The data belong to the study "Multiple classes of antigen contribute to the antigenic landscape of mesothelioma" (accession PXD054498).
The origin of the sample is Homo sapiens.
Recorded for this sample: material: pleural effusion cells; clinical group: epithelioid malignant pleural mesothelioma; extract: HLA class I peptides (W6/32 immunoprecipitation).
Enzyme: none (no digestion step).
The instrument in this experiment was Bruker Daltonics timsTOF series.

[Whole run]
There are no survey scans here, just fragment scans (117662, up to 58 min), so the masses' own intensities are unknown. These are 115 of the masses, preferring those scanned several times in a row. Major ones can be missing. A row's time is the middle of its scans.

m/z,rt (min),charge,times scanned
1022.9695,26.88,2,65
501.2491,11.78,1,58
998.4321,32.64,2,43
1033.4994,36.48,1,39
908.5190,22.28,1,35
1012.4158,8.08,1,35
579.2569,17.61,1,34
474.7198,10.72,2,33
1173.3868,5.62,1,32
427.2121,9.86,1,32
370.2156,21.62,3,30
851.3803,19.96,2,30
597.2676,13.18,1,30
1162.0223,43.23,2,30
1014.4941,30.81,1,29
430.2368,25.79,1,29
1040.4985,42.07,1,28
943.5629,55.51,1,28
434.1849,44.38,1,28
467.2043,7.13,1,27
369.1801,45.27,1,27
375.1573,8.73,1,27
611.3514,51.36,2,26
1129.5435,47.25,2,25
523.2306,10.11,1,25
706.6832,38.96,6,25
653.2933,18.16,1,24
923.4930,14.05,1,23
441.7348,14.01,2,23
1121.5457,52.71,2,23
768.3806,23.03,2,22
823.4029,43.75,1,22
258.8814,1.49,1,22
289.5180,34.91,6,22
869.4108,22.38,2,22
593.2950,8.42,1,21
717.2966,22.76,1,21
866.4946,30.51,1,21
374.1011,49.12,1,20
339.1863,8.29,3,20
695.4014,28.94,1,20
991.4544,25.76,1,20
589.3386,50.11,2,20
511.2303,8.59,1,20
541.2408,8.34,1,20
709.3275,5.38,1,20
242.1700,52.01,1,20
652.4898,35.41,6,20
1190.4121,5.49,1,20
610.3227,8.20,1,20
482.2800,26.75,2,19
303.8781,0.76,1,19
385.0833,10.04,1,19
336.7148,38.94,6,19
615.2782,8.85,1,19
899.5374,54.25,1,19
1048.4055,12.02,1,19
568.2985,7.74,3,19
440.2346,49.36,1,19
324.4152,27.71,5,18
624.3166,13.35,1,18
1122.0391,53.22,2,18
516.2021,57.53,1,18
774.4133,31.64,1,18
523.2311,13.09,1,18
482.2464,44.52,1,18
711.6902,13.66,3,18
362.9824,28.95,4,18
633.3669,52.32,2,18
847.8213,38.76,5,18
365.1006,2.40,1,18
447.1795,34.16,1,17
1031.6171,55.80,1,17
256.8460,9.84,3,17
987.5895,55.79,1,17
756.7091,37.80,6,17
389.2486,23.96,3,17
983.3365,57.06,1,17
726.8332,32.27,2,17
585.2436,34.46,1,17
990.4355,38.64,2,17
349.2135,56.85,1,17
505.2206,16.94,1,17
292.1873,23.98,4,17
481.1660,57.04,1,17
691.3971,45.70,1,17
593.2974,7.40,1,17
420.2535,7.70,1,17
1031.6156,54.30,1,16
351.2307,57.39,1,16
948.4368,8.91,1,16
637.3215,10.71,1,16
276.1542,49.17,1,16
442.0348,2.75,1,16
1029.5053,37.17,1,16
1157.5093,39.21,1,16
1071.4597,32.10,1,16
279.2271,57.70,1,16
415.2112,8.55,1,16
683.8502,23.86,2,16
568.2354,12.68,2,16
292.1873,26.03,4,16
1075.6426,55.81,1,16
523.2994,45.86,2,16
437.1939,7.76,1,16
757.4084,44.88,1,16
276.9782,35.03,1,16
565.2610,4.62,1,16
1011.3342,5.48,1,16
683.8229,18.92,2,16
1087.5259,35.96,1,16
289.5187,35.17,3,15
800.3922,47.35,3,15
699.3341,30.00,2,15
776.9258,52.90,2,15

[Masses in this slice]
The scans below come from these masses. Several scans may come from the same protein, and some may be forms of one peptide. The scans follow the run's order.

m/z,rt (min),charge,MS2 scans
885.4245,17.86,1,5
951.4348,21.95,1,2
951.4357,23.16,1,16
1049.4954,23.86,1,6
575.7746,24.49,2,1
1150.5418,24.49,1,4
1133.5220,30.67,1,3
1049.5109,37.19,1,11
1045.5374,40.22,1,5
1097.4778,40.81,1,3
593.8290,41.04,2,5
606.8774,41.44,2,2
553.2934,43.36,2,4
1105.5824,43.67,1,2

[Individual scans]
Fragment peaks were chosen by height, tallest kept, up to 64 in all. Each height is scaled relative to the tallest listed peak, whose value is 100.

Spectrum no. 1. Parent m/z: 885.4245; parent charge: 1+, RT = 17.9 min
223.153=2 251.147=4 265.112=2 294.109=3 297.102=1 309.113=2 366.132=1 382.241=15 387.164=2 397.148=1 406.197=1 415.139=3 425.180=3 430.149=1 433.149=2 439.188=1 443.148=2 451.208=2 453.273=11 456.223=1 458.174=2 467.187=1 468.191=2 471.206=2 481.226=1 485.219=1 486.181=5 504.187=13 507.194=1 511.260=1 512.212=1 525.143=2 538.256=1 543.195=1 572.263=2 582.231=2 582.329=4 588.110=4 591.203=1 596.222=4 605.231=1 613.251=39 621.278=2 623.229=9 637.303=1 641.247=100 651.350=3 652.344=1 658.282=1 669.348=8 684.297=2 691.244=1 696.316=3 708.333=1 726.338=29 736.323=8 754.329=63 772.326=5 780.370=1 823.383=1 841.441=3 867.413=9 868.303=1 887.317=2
Labelled peaks:
y_3 +HLL	382.241
y_4 +A	453.273
y_6 +SE	669.348
b_4	433.149
b_5 +A	504.187
b_6 +H	641.247
b_7 +L	754.329
y_7-H2O	780.370
b_4-H2O	415.139
b_5-H2O	486.181
b_6-H2O	623.229
b_7-H2O	736.323
a_6	613.251
a_7	726.338
precursor-H2O	867.413
internal-HL-CO	223.153
internal-HL	251.147
internal-SEAH	425.180
Peptide: SESEAHLL
Estimated confidence: 99%
Other candidates: n/a
From: Integrin beta-4 (ITGB4, P16144)

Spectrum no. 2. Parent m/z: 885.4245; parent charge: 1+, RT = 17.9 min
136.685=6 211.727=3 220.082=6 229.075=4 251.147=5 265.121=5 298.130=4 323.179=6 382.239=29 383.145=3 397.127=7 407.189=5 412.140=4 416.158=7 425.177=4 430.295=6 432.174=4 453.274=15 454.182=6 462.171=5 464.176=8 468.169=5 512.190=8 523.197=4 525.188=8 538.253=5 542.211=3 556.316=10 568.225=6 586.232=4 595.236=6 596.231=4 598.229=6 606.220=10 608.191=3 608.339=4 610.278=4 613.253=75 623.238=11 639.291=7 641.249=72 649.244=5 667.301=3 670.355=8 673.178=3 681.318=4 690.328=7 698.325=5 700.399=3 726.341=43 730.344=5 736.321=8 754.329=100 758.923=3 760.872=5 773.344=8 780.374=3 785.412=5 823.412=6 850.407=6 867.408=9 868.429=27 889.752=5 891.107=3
Same precursor as scan 1 and at about the same time. The peaks in common include scan 1's b_6, b_7, y_3 and y_4.
Labelled peaks:
y_3 +HLL	382.239
y_4 +A	453.274
b_6	641.249
b_7 +L	754.329
y_7-H2O	780.374
b_6-H2O	623.238
b_7-H2O	736.321
a_6	613.253
a_7	726.341
precursor-H2O	867.408
precursor-NH3	868.429
internal-HL	251.147
internal-SEAH	425.177
Peptide: SESEAHLL
Estimated confidence: 95%
Other candidates: n/a
From: Integrin beta-4 (ITGB4, P16144)

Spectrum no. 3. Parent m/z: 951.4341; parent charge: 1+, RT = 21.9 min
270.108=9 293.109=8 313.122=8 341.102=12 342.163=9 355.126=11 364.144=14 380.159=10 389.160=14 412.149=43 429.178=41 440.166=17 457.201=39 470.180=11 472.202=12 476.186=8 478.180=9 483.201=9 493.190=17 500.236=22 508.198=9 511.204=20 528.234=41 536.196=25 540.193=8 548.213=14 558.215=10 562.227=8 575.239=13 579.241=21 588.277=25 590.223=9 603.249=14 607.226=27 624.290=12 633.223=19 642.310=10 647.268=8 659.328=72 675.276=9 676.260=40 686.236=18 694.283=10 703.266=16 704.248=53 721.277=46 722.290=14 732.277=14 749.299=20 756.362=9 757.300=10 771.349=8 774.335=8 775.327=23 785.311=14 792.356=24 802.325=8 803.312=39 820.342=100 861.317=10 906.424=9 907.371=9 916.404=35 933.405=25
Labelled peaks:
y_6	588.277
y_7 +A	659.328
b_2 +YE	293.109
b_3 +A	364.144
b_5 +DG	536.196
b_6 +A	607.226
b_7 +N	721.277
b_8 +V	820.342
y_7-NH3	642.310
y_8-NH3	771.349
b_7-H2O	703.266
b_7-NH3	704.248
b_8-H2O	802.325
b_8-NH3	803.312
a_5	508.198
a_6	579.241
precursor-H2O	933.405
b_7 M+1	722.290
Peptide: YEADGANVL
Estimated confidence: 99%
Other candidates: n/a
From: Integrin beta-4 (ITGB4, P16144)

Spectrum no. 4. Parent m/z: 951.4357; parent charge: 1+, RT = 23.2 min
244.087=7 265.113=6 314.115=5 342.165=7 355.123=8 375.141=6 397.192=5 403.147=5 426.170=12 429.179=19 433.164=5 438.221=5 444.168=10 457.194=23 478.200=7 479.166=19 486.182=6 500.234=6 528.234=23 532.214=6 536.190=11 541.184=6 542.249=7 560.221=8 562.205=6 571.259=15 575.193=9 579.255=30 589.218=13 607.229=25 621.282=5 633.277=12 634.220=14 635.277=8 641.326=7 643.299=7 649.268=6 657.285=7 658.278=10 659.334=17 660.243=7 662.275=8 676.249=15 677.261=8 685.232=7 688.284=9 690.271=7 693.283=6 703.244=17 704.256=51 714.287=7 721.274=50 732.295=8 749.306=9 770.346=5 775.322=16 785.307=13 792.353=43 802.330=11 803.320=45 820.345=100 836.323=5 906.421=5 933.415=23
The same precursor as scan 3. Recurring here: scan 3's b_5, b_6, b_7, b_8 and y_7.
Labelled peaks:
y_7	659.334
b_4	479.166
b_5 +G	536.190
b_6 +A	607.229
b_7 +N	721.274
b_8 +V	820.345
y_6-NH3	571.259
y_7-H2O	641.326
y_8-H2O	770.346
b_6-H2O	589.218
b_7-H2O	703.244
b_7-NH3	704.256
b_8-H2O	802.330
b_8-NH3	803.320
a_2	265.113
a_7	693.283
a_8	792.353
precursor-H2O	933.415
internal-ADG	244.087
Peptide: YEADGANVL
Estimated confidence: 99%
Other candidates: n/a
From: Integrin beta-4 (ITGB4, P16144)

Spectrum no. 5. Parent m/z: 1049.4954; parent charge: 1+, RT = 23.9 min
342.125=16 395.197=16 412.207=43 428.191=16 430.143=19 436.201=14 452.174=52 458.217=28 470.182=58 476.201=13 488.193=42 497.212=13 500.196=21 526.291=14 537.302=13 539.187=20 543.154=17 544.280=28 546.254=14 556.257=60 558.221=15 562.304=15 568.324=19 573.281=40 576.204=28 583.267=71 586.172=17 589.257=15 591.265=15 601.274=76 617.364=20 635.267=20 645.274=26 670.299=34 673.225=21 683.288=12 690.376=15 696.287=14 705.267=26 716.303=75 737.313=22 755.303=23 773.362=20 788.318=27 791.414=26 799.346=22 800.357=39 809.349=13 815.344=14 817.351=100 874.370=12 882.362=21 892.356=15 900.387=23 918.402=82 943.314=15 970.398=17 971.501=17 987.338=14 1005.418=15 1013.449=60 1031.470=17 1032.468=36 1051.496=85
Labelled peaks:
y_5	562.304
y_6 +Q	690.376
y_7 +T	791.414
b_4	488.193
b_5 +I	601.274
b_6 +D	716.303
b_7 +T	817.351
b_8 +T	918.402
y_5-H2O	544.280
b_4-H2O	470.182
b_5-H2O	583.267
b_7-H2O	799.346
b_8-H2O	900.387
a_5	573.281
precursor-H2O	1031.470
precursor-NH3	1032.468
internal-TQID	458.217
Peptide: EETQIDTTL
Estimated confidence: 99%
Other candidates: n/a
From: Integrin beta-4 (ITGB4, P16144)

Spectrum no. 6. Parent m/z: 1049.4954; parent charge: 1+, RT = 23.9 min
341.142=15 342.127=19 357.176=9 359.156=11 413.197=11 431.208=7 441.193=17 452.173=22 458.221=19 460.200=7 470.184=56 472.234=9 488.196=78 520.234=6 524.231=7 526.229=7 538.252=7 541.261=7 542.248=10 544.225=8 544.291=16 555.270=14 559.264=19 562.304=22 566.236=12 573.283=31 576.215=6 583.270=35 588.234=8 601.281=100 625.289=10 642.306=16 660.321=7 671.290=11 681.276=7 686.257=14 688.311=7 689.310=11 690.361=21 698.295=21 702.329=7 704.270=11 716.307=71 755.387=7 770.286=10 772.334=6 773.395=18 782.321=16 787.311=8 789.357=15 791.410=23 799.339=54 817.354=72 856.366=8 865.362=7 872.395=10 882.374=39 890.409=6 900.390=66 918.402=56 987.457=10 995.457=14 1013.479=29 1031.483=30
Same precursor as scan 5 and at about the same time. The peaks in common include scan 5's b_4, b_5, b_6, b_7, b_8, y_5, y_6 and y_7.
Labelled peaks:
y_5	562.304
y_6 +Q	690.361
y_7 +T	791.410
b_4	488.196
b_5 +I	601.281
b_6 +D	716.307
b_7 +T	817.354
b_8 +T	918.402
y_4-H2O	431.208
y_5-H2O	544.291
y_7-H2O	773.395
b_4-H2O	470.184
b_5-H2O	583.270
b_6-H2O	698.295
b_7-H2O	799.339
b_8-H2O	900.390
a_4	460.200
a_5	573.283
a_6	688.311
a_7	789.357
a_8	890.409
precursor-H2O	1031.483
internal-ETQ-H2O	341.142
internal-QID	357.176
internal-ETQ	359.156
internal-TQID	458.221
internal-ETQI	472.234
Peptide: EETQIDTTL
Estimated confidence: 99%
Other candidates: n/a
From: Integrin beta-4 (ITGB4, P16144)

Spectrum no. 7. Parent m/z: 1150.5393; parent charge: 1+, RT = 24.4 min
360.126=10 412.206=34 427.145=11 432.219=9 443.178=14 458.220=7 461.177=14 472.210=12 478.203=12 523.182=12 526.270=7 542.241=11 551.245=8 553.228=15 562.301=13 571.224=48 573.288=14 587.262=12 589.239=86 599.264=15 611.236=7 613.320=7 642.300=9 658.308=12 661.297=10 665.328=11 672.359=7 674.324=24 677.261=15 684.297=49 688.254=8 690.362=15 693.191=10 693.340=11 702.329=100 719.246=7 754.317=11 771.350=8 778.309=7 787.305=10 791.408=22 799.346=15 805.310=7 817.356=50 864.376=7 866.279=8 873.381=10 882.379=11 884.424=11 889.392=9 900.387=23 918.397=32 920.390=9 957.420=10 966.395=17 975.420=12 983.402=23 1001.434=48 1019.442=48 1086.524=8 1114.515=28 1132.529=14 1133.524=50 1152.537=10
Compared with scan 5, this peptide measures about 101.04 Da heavier. The peaks in common include scan 5's y_5, y_6 and y_7. Moved by the same mass: that scan's b_4 to 589.239 (b_5 here), b_5 to 702.329 (b_6 here), b_6 to 817.356 (b_7 here), b_7 to 918.397 (b_8 here), b_8 to 1019.442 (b_9 here).
Labelled peaks:
y_5	562.301
y_6 +Q	690.362
y_7 +T	791.408
b_4	461.177
b_5 +Q	589.239
b_6 +I	702.329
b_7 +D	817.356
b_8 +T	918.397
b_9 +T	1019.442
y_6-H2O	672.359
b_5-H2O	571.224
b_7-H2O	799.346
b_8-H2O	900.387
b_9-H2O	1001.434
a_6	674.324
precursor-H2O	1132.529
precursor-NH3	1133.524
internal-TQID	458.220
Peptide: TEETQIDTTL
Estimated confidence: 99%
Other candidates: n/a
From: Integrin beta-4 (ITGB4, P16144)

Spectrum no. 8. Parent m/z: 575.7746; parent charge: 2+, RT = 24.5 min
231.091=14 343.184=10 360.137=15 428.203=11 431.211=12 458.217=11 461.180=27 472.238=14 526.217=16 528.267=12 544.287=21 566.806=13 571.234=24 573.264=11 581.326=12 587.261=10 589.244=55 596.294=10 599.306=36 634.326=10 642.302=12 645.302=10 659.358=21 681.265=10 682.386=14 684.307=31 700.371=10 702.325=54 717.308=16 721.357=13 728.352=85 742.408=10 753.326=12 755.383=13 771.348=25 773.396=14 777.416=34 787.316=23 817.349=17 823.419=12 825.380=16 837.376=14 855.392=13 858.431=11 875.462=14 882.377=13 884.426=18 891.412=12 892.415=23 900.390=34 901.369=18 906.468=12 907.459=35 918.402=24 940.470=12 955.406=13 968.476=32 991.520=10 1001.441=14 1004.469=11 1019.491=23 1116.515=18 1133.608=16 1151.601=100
Same neutral mass as scan 7, at another charge and at about the same time. Recurring here: that scan's b_4, b_5, b_6, b_7 and b_8.
Labelled peaks:
b_2 +TE	231.091
b_3 +E	360.137
b_4 +T	461.180
b_5 +Q	589.244
b_6 +I	702.325
b_7 +D	817.349
b_8 +T	918.402
y_4-H2O	431.211
y_5-H2O	544.287
y_7-H2O	773.396
b_5-H2O	571.234
b_6-H2O	684.307
b_8-H2O	900.390
b_8-NH3	901.369
b_9-H2O	1001.441
internal-TQID	458.217
internal-ETQI	472.238
Peptide: TEETQIDTTL
Estimated confidence: 99%
Other candidates: n/a
From: Integrin beta-4 (ITGB4, P16144)

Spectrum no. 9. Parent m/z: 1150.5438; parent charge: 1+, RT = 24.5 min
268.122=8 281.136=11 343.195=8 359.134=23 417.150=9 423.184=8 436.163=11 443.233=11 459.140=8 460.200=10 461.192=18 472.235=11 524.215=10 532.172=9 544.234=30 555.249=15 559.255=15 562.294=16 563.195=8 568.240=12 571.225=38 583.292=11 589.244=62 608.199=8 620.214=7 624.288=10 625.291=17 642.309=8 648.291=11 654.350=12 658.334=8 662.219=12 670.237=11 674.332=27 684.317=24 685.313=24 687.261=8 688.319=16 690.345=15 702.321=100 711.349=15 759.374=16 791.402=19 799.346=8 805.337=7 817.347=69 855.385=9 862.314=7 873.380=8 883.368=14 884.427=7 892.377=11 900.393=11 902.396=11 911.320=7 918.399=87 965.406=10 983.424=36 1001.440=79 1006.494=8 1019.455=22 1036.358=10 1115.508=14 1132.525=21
The same neutral mass as scan 8, at another charge and at about the same time. The peaks in common include that scan's b_4, b_5, b_6, b_7 and b_8.
Labelled peaks:
y_5	562.294
y_6 +Q	690.345
y_7 +T	791.402
b_4	461.192
b_5 +Q	589.244
b_6 +I	702.321
b_7 +D	817.347
b_8 +T	918.399
b_9 +T	1019.455
b_5-H2O	571.225
b_6-H2O	684.317
b_6-NH3	685.313
b_7-H2O	799.346
b_8-H2O	900.393
b_9-H2O	1001.440
a_6	674.332
precursor-H2O	1132.525
internal-TQI	343.195
internal-ETQI	472.235
Peptide: TEETQIDTTL
Estimated confidence: 99%
Other candidates: n/a
From: Integrin beta-4 (ITGB4, P16144)

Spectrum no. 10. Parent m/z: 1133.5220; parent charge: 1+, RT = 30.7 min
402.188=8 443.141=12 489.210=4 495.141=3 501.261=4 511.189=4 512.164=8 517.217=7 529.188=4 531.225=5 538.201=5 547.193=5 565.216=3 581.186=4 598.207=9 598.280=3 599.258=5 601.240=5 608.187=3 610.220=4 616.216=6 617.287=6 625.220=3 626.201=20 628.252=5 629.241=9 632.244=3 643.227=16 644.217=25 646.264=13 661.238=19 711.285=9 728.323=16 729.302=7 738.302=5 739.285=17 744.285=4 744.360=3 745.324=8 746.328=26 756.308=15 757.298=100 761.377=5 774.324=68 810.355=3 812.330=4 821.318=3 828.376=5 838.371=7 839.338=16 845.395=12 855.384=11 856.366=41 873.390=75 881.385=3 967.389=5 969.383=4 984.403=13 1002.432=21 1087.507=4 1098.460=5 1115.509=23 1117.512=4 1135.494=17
Labelled peaks:
b_5	547.193
b_6 +N	661.238
b_7 +I	774.324
b_8 +V	873.390
b_9 +E	1002.432
b_5-H2O	529.188
b_6-H2O	643.227
b_6-NH3	644.217
b_7-H2O	756.308
b_7-NH3	757.298
b_8-H2O	855.384
b_8-NH3	856.366
a_7	746.328
a_8	845.395
precursor-H2O	1115.509
Peptide: QEDSSNIVEL
Estimated confidence: 99%
Other candidates: n/a
From: Integrin beta-4 (ITGB4, P16144)

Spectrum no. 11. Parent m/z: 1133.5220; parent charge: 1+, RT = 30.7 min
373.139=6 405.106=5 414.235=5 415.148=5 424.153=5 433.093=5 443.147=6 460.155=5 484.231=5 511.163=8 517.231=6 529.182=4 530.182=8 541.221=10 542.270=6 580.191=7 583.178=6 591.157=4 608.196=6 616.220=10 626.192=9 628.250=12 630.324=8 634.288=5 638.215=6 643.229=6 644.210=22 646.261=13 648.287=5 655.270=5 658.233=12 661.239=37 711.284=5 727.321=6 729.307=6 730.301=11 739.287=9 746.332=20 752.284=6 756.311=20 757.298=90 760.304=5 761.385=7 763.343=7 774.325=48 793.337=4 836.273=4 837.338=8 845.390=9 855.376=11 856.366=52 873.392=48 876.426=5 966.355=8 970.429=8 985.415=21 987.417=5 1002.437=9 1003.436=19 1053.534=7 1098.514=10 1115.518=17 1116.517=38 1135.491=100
Same precursor as scan 10 and at about the same time. The peaks in common include scan 10's b_6, b_7, b_8 and b_9.
Labelled peaks:
y_8	876.426
b_3 +QED	373.139
b_6 +SSN	661.239
b_7 +I	774.325
b_8 +V	873.392
b_9 +E	1002.437
b_5-H2O	529.182
b_6-H2O	643.229
b_6-NH3	644.210
b_7-H2O	756.311
b_7-NH3	757.298
b_8-H2O	855.376
b_8-NH3	856.366
b_9-NH3	985.415
a_7	746.332
a_8	845.390
precursor-H2O	1115.518
precursor-NH3	1116.517
internal-SNIV	414.235
Peptide: QEDSSNIVEL
Estimated confidence: 99%
Other candidates: n/a
From: Integrin beta-4 (ITGB4, P16144)

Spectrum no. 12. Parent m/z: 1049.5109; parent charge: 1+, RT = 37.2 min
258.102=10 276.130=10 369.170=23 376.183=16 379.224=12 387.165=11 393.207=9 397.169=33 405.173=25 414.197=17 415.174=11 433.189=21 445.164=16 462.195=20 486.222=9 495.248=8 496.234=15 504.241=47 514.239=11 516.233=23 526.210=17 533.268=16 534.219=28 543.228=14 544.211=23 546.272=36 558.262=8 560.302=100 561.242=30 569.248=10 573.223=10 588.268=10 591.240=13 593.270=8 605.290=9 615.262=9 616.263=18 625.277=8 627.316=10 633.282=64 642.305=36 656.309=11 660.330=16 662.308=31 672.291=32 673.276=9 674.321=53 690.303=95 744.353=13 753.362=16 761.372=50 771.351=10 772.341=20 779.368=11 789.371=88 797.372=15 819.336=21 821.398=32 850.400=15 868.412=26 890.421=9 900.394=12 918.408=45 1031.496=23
Labelled peaks:
y_5	546.272
y_7 +FQ	821.398
b_3 +VEF	376.183
b_4 +Q	504.241
b_5 +E	633.282
b_6 +G	690.303
b_7 +V	789.371
b_8 +E	918.408
b_6-H2O	672.291
b_6-NH3	673.276
b_7-NH3	772.341
b_8-H2O	900.394
a_5	605.290
a_6	662.308
a_7	761.372
a_8	890.421
precursor-H2O	1031.496
internal-QE	258.102
internal-FQ	276.130
internal-EFQ-H2O	387.165
internal-EFQ	405.173
internal-QEGV	414.197
internal-EGVE	415.174
internal-FQEG	462.195
internal-EFQE	534.219
Peptide: VEFQEGVEL
Estimated confidence: 99%
Other candidates: n/a
From: Integrin beta-4 (ITGB4, P16144)

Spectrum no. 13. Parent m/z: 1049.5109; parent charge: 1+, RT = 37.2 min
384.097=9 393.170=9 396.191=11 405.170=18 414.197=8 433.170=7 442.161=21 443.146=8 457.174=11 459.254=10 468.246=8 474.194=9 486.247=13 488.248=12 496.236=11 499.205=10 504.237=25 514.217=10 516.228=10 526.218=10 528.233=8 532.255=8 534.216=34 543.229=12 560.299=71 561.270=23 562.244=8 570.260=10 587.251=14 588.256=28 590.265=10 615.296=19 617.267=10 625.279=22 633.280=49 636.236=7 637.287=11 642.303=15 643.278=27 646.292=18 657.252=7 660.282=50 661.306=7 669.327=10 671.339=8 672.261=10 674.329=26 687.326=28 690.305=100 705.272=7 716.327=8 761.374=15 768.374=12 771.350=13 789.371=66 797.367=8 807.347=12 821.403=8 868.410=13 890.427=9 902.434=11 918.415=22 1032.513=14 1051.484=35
Same precursor as scan 12 and at about the same time. Shared peaks include scan 12's b_4, b_5, b_6, b_7, b_8 and y_7.
Labelled peaks:
y_6	674.329
y_7 +F	821.403
b_4	504.237
b_5 +E	633.280
b_6 +G	690.305
b_7 +V	789.371
b_8 +E	918.415
b_7-H2O	771.350
a_7	761.374
a_8	890.427
internal-EFQ	405.170
internal-QEGV	414.197
internal-EFQE	534.216
Peptide: VEFQEGVEL
Estimated confidence: 99%
Other candidates: n/a
From: Integrin beta-4 (ITGB4, P16144)

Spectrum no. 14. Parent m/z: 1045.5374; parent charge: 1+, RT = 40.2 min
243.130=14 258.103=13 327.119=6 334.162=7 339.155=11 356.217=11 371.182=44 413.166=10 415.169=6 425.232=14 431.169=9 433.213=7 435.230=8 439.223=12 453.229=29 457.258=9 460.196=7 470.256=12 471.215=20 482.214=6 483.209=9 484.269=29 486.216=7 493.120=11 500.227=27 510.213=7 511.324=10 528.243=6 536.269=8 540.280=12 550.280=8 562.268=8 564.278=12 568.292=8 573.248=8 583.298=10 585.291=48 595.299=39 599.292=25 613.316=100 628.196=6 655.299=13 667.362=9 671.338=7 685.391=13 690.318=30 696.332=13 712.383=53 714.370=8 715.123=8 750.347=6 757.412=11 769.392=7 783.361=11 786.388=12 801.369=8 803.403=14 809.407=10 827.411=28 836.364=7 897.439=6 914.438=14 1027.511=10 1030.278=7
Labelled peaks:
y_3 +DSL	334.162
y_4 +V	433.213
y_5 +E	562.268
y_6 +Q	690.318
y_7 +L	803.403
b_2 +LE	243.130
b_3 +L	356.217
b_4 +Q	484.269
b_5 +E	613.316
b_6 +V	712.383
b_7 +D	827.411
b_8 +S	914.438
y_7-NH3	786.388
b_5-H2O	595.299
b_7-H2O	809.407
b_8-NH3	897.439
precursor-H2O	1027.511
internal-QE	258.103
internal-EVDS	431.169
internal-LQEV	470.256
internal-ELQE	500.227
Peptide: LELQEVDSL
Estimated confidence: 99%
Other candidates: n/a
From: Integrin beta-4 (ITGB4, P16144)

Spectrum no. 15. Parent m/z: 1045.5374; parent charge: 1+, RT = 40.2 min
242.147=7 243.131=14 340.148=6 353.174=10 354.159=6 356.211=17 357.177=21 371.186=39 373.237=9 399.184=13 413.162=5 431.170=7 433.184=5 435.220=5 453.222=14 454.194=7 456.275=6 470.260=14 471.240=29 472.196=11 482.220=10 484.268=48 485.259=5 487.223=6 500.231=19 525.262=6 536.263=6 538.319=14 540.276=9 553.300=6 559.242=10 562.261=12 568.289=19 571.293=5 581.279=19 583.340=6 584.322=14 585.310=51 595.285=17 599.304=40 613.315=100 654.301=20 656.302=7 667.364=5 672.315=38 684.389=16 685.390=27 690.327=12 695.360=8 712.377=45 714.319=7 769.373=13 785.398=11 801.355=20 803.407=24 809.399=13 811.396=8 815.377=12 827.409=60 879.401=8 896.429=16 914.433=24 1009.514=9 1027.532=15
The same precursor as scan 14 and at about the same time. Shared peaks include that scan's b_4, b_5, b_6, b_7, b_8, y_5, y_6 and y_7.
Labelled peaks:
y_5	562.261
y_6 +Q	690.327
y_7 +L	803.407
b_2 +LE	243.131
b_3 +L	356.211
b_4 +Q	484.268
b_5 +E	613.315
b_6 +V	712.377
b_7 +D	827.409
b_8 +S	914.433
y_6-H2O	672.315
y_7-H2O	785.398
b_5-H2O	595.285
b_6-NH3	695.360
b_7-H2O	809.399
b_8-H2O	896.429
a_4	456.275
a_5	585.310
a_6	684.389
precursor-H2O	1027.532
internal-LQ	242.147
internal-ELQ-H2O	353.174
internal-QEV	357.177
internal-ELQ	371.186
internal-EVDS	431.170
internal-LQEV	470.260
internal-QEVD	472.196
internal-ELQE	500.231
Peptide: LELQEVDSL
Estimated confidence: 98%
Other candidates: n/a
From: Integrin beta-4 (ITGB4, P16144)

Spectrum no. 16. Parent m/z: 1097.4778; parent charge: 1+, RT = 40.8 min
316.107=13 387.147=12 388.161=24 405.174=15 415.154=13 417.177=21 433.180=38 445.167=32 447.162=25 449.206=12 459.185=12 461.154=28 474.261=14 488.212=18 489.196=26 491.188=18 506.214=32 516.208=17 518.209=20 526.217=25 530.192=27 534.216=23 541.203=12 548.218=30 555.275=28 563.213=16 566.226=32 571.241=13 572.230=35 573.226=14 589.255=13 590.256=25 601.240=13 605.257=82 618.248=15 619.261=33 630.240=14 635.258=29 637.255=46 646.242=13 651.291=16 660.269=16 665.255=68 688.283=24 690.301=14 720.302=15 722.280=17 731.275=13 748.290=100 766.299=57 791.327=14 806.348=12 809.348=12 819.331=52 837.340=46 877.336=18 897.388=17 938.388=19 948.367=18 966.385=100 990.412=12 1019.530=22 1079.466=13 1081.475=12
Labelled peaks:
y_8	897.388
b_4	387.147
b_5 +F	534.216
b_6 +M	665.255
b_7 +T	766.299
b_8 +A	837.340
b_9 +E	966.385
b_5-H2O	516.208
b_7-H2O	748.290
b_8-H2O	819.331
b_9-H2O	948.367
a_5	506.214
a_6	637.255
a_8	809.348
a_9	938.388
precursor-H2O	1079.466
internal-EEG	316.107
Peptide: AEEGFMTAEL
Estimated confidence: 99%
Other candidates: n/a
From: Guanine nucleotide-binding protein G(i) subunit alpha-1 (GNAI1, P63096)

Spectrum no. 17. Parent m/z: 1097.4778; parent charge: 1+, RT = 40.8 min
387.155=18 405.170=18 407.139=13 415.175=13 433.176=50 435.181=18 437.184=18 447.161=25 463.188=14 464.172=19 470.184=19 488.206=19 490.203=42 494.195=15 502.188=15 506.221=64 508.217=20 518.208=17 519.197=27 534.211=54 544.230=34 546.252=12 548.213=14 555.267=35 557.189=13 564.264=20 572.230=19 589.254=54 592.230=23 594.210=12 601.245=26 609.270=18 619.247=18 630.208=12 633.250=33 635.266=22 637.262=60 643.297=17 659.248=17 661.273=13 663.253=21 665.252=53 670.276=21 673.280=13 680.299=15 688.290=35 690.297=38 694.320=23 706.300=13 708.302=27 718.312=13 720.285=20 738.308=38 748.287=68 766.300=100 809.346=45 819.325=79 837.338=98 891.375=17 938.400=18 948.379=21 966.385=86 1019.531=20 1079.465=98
The same precursor as scan 16 and at about the same time. Recurring here: that scan's b_5, b_6, b_7, b_8 and b_9.
Labelled peaks:
y_5	564.264
b_5	534.211
b_6 +M	665.252
b_7 +T	766.300
b_8 +A	837.338
b_9 +E	966.385
y_5-H2O	546.252
b_7-H2O	748.287
b_8-H2O	819.325
b_9-H2O	948.379
a_5	506.221
a_6	637.262
a_7	738.308
a_8	809.346
precursor-H2O	1079.465
internal-MTAE	433.176
internal-GFMT	437.184
Peptide: AEEGFMTAEL
Estimated confidence: 99%
Other candidates: n/a
From: Guanine nucleotide-binding protein G(i) subunit alpha-1 (GNAI1, P63096)

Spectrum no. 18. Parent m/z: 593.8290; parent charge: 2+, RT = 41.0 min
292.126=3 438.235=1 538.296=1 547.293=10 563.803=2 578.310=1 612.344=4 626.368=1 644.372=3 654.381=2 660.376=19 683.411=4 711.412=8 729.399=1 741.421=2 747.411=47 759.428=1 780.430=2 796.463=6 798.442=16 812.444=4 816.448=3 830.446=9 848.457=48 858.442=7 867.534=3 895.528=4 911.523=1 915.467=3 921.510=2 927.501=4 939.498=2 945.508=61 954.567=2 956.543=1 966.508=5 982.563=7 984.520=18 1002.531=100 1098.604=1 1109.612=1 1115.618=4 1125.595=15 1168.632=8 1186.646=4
Labelled peaks:
y_2 +SW	292.126
y_4 +RV	547.293
y_5 +L	660.376
y_6 +S	747.411
y_7 +T	848.457
y_8 +P	945.508
y_9 +G	1002.531
y_10 +L	1115.618
b_8	796.463
b_9 +V	895.528
b_10 +S	982.563
y_6-H2O	729.399
y_7-H2O	830.446
y_8-H2O	927.501
y_9-H2O	984.520
a_9	867.534
a_10	954.567
precursor	1186.646
internal-PTSLRV	654.381
Peptide: ALGPTSLRVSW
Estimated confidence: 99%
Other candidates: n/a
From: Integrin beta-4 (ITGB4, P16144)

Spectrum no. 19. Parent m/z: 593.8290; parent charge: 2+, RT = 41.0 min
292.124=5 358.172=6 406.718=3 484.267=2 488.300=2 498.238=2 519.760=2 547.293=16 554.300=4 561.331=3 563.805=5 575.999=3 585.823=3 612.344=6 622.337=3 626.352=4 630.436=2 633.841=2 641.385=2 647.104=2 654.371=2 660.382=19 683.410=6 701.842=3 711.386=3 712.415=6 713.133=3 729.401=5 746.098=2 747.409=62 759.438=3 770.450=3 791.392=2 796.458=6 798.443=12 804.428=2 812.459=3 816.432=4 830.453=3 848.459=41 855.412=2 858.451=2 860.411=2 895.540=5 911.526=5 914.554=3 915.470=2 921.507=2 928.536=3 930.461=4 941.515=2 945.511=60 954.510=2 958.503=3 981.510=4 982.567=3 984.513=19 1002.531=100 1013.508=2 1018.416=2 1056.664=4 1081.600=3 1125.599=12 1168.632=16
The same precursor as scan 18 and at about the same time. Recurring here: that scan's b_10, y_2, y_4, y_5, y_6, y_7, y_8 and y_9.
Labelled peaks:
y_2 +SW	292.124
y_4 +RV	547.293
y_5 +L	660.382
y_6 +S	747.409
y_7 +T	848.459
y_8 +P	945.511
y_9 +G	1002.531
b_8	796.458
b_9 +V	895.540
b_10 +S	982.567
y_6-H2O	729.401
y_7-H2O	830.453
y_9-H2O	984.513
b_7-H2O	622.337
Peptide: ALGPTSLRVSW
Estimated confidence: 99%
Other candidates: n/a
From: Integrin beta-4 (ITGB4, P16144)

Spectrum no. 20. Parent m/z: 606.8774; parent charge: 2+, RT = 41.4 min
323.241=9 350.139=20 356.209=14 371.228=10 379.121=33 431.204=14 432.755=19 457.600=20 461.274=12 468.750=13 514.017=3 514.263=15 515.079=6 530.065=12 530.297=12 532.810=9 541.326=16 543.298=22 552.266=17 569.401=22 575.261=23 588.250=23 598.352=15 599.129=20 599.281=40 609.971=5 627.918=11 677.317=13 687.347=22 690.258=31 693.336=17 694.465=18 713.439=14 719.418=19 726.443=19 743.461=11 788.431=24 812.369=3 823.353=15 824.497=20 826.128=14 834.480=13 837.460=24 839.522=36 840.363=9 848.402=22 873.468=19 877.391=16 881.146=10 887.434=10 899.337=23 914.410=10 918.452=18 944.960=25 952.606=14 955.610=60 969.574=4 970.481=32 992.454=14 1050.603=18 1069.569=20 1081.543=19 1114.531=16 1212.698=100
Labelled peaks:
y_8	955.610
b_3 +KEL	371.228
b_5 +QV	598.352
b_6 +K	726.443
b_7 +L	839.522
b_8 +L	952.606
b_9 2+ +E	541.326
y_3-H2O	356.209
y_7-H2O	824.497
b_9-NH3 2+	532.810
Peptide: KELQVKLLEL
Estimated confidence: 95%
Other candidates: n/a
From: Integrin beta-4 (ITGB4, P16144)

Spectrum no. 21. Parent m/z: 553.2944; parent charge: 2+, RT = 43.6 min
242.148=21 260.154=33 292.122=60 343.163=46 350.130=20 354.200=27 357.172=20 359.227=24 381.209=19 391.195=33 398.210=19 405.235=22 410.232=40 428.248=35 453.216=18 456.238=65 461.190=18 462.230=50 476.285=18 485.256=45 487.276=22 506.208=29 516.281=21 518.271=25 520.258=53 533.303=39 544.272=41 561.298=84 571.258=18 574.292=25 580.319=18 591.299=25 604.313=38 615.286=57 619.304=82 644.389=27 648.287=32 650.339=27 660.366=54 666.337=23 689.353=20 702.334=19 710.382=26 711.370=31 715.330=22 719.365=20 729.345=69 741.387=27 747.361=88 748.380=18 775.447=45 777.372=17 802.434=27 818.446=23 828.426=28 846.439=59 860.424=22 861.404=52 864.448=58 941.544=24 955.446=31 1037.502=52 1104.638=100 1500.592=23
Labelled peaks:
y_2 +QL	260.154
y_3 +V	359.227
y_4 +Q	487.276
y_5 +Y	650.339
b_4	343.163
b_5 +I	456.238
b_6 +Y	619.304
b_7 +Q	747.361
b_8 +V	846.439
y_2-H2O	242.148
b_7-H2O	729.345
b_8-H2O	828.426
a_5	428.248
a_7	719.365
precursor-H2O 2+	544.272
internal-YQV	391.195
internal-GIYQ	462.230
Peptide: GEVGIYQVQL
Estimated confidence: 99%
Other candidates: n/a
From: Integrin beta-4 (ITGB4, P16144)

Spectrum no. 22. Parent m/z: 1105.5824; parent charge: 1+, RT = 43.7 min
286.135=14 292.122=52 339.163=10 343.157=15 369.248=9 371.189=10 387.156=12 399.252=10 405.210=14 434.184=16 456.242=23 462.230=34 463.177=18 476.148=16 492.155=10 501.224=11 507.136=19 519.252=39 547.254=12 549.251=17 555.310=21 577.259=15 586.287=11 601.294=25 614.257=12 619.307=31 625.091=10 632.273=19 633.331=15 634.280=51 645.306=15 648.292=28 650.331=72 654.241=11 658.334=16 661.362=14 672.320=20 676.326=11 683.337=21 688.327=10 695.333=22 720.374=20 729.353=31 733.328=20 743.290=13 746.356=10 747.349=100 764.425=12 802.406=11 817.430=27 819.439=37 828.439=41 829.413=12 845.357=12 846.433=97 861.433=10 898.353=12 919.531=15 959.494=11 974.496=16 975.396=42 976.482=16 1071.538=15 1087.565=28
The same neutral mass as scan 21, at another charge and at about the same time. Shared peaks include that scan's b_4, b_5, b_6, b_7, b_8 and y_5.
Labelled peaks:
y_5	650.331
y_8 +VGI	919.531
b_3 +GEV	286.135
b_4 +G	343.157
b_5 +I	456.242
b_6 +Y	619.307
b_7 +Q	747.349
b_8 +V	846.433
b_9 +Q	974.496
y_5-NH3	633.331
b_6-H2O	601.294
b_7-H2O	729.353
b_8-H2O	828.439
b_8-NH3	829.413
precursor-H2O	1087.565
internal-IYQ	405.210
internal-GIYQ	462.230
internal-YQVQ	519.252
Peptide: GEVGIYQVQL
Estimated confidence: 99%
Other candidates: n/a
From: Integrin beta-4 (ITGB4, P16144)

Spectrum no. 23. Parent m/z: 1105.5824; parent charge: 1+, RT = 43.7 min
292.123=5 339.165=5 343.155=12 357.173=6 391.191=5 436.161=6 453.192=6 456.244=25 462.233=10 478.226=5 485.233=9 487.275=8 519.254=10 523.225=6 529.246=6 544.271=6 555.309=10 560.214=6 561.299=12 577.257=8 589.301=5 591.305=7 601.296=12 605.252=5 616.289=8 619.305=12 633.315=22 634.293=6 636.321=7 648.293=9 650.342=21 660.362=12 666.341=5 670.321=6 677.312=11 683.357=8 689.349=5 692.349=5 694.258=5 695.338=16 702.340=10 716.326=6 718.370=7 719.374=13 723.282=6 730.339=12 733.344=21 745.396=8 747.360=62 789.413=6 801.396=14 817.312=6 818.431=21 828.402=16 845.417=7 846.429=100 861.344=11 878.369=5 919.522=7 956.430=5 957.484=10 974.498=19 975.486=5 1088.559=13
The same precursor as scan 22 and at about the same time. Shared peaks include that scan's b_4, b_5, b_6, b_7, b_8, b_9, y_5 and y_8.
Labelled peaks:
y_4	487.275
y_5 +Y	650.342
y_8 +VGI	919.522
b_4	343.155
b_5 +I	456.244
b_6 +Y	619.305
b_7 +Q	747.360
b_8 +V	846.429
b_9 +Q	974.498
y_5-NH3	633.315
b_6-H2O	601.296
b_7-NH3	730.339
b_8-H2O	828.402
b_9-NH3	957.484
a_6	591.305
a_7	719.374
a_8	818.431
precursor-NH3	1088.559
internal-YQ	292.123
internal-YQV	391.191
internal-GIYQ	462.233
internal-YQVQ	519.254
b_9 M+1	975.486
Peptide: GEVGIYQVQL
Estimated confidence: 99%
Other candidates: n/a
From: Integrin beta-4 (ITGB4, P16144)

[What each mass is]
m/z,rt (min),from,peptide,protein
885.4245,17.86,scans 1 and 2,SESEAHLL,ITGB4
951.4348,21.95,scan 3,YEADGANVL,ITGB4
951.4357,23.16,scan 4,YEADGANVL,ITGB4
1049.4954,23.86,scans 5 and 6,EETQIDTTL,ITGB4
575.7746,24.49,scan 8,TEETQIDTTL,ITGB4
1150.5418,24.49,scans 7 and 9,TEETQIDTTL,ITGB4
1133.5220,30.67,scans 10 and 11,QEDSSNIVEL,ITGB4
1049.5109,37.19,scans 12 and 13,VEFQEGVEL,ITGB4
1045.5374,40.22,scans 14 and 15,LELQEVDSL,ITGB4
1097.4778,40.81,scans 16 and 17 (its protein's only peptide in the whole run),AEEGFMTAEL,GNAI1 (rests on one peptide)
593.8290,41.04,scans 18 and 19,ALGPTSLRVSW,ITGB4
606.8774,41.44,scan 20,KELQVKLLEL,ITGB4
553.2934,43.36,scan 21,GEVGIYQVQL,ITGB4
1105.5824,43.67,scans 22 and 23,GEVGIYQVQL,ITGB4

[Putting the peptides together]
- Scans 1, 2, 3, 4, 5, 6, 7, 8, 9, 10, 11, 12, 13, 14, 15, 18, 19, 20, 21, 22 and 23: 10 peptides of Integrin beta-4 (ITGB4, P16144). These scans cover residues 87-96, 269-277, 349-358, 403-412, 933-941, 1055-1070, 1167-1174 and 1538-1548 of its 1822 residues.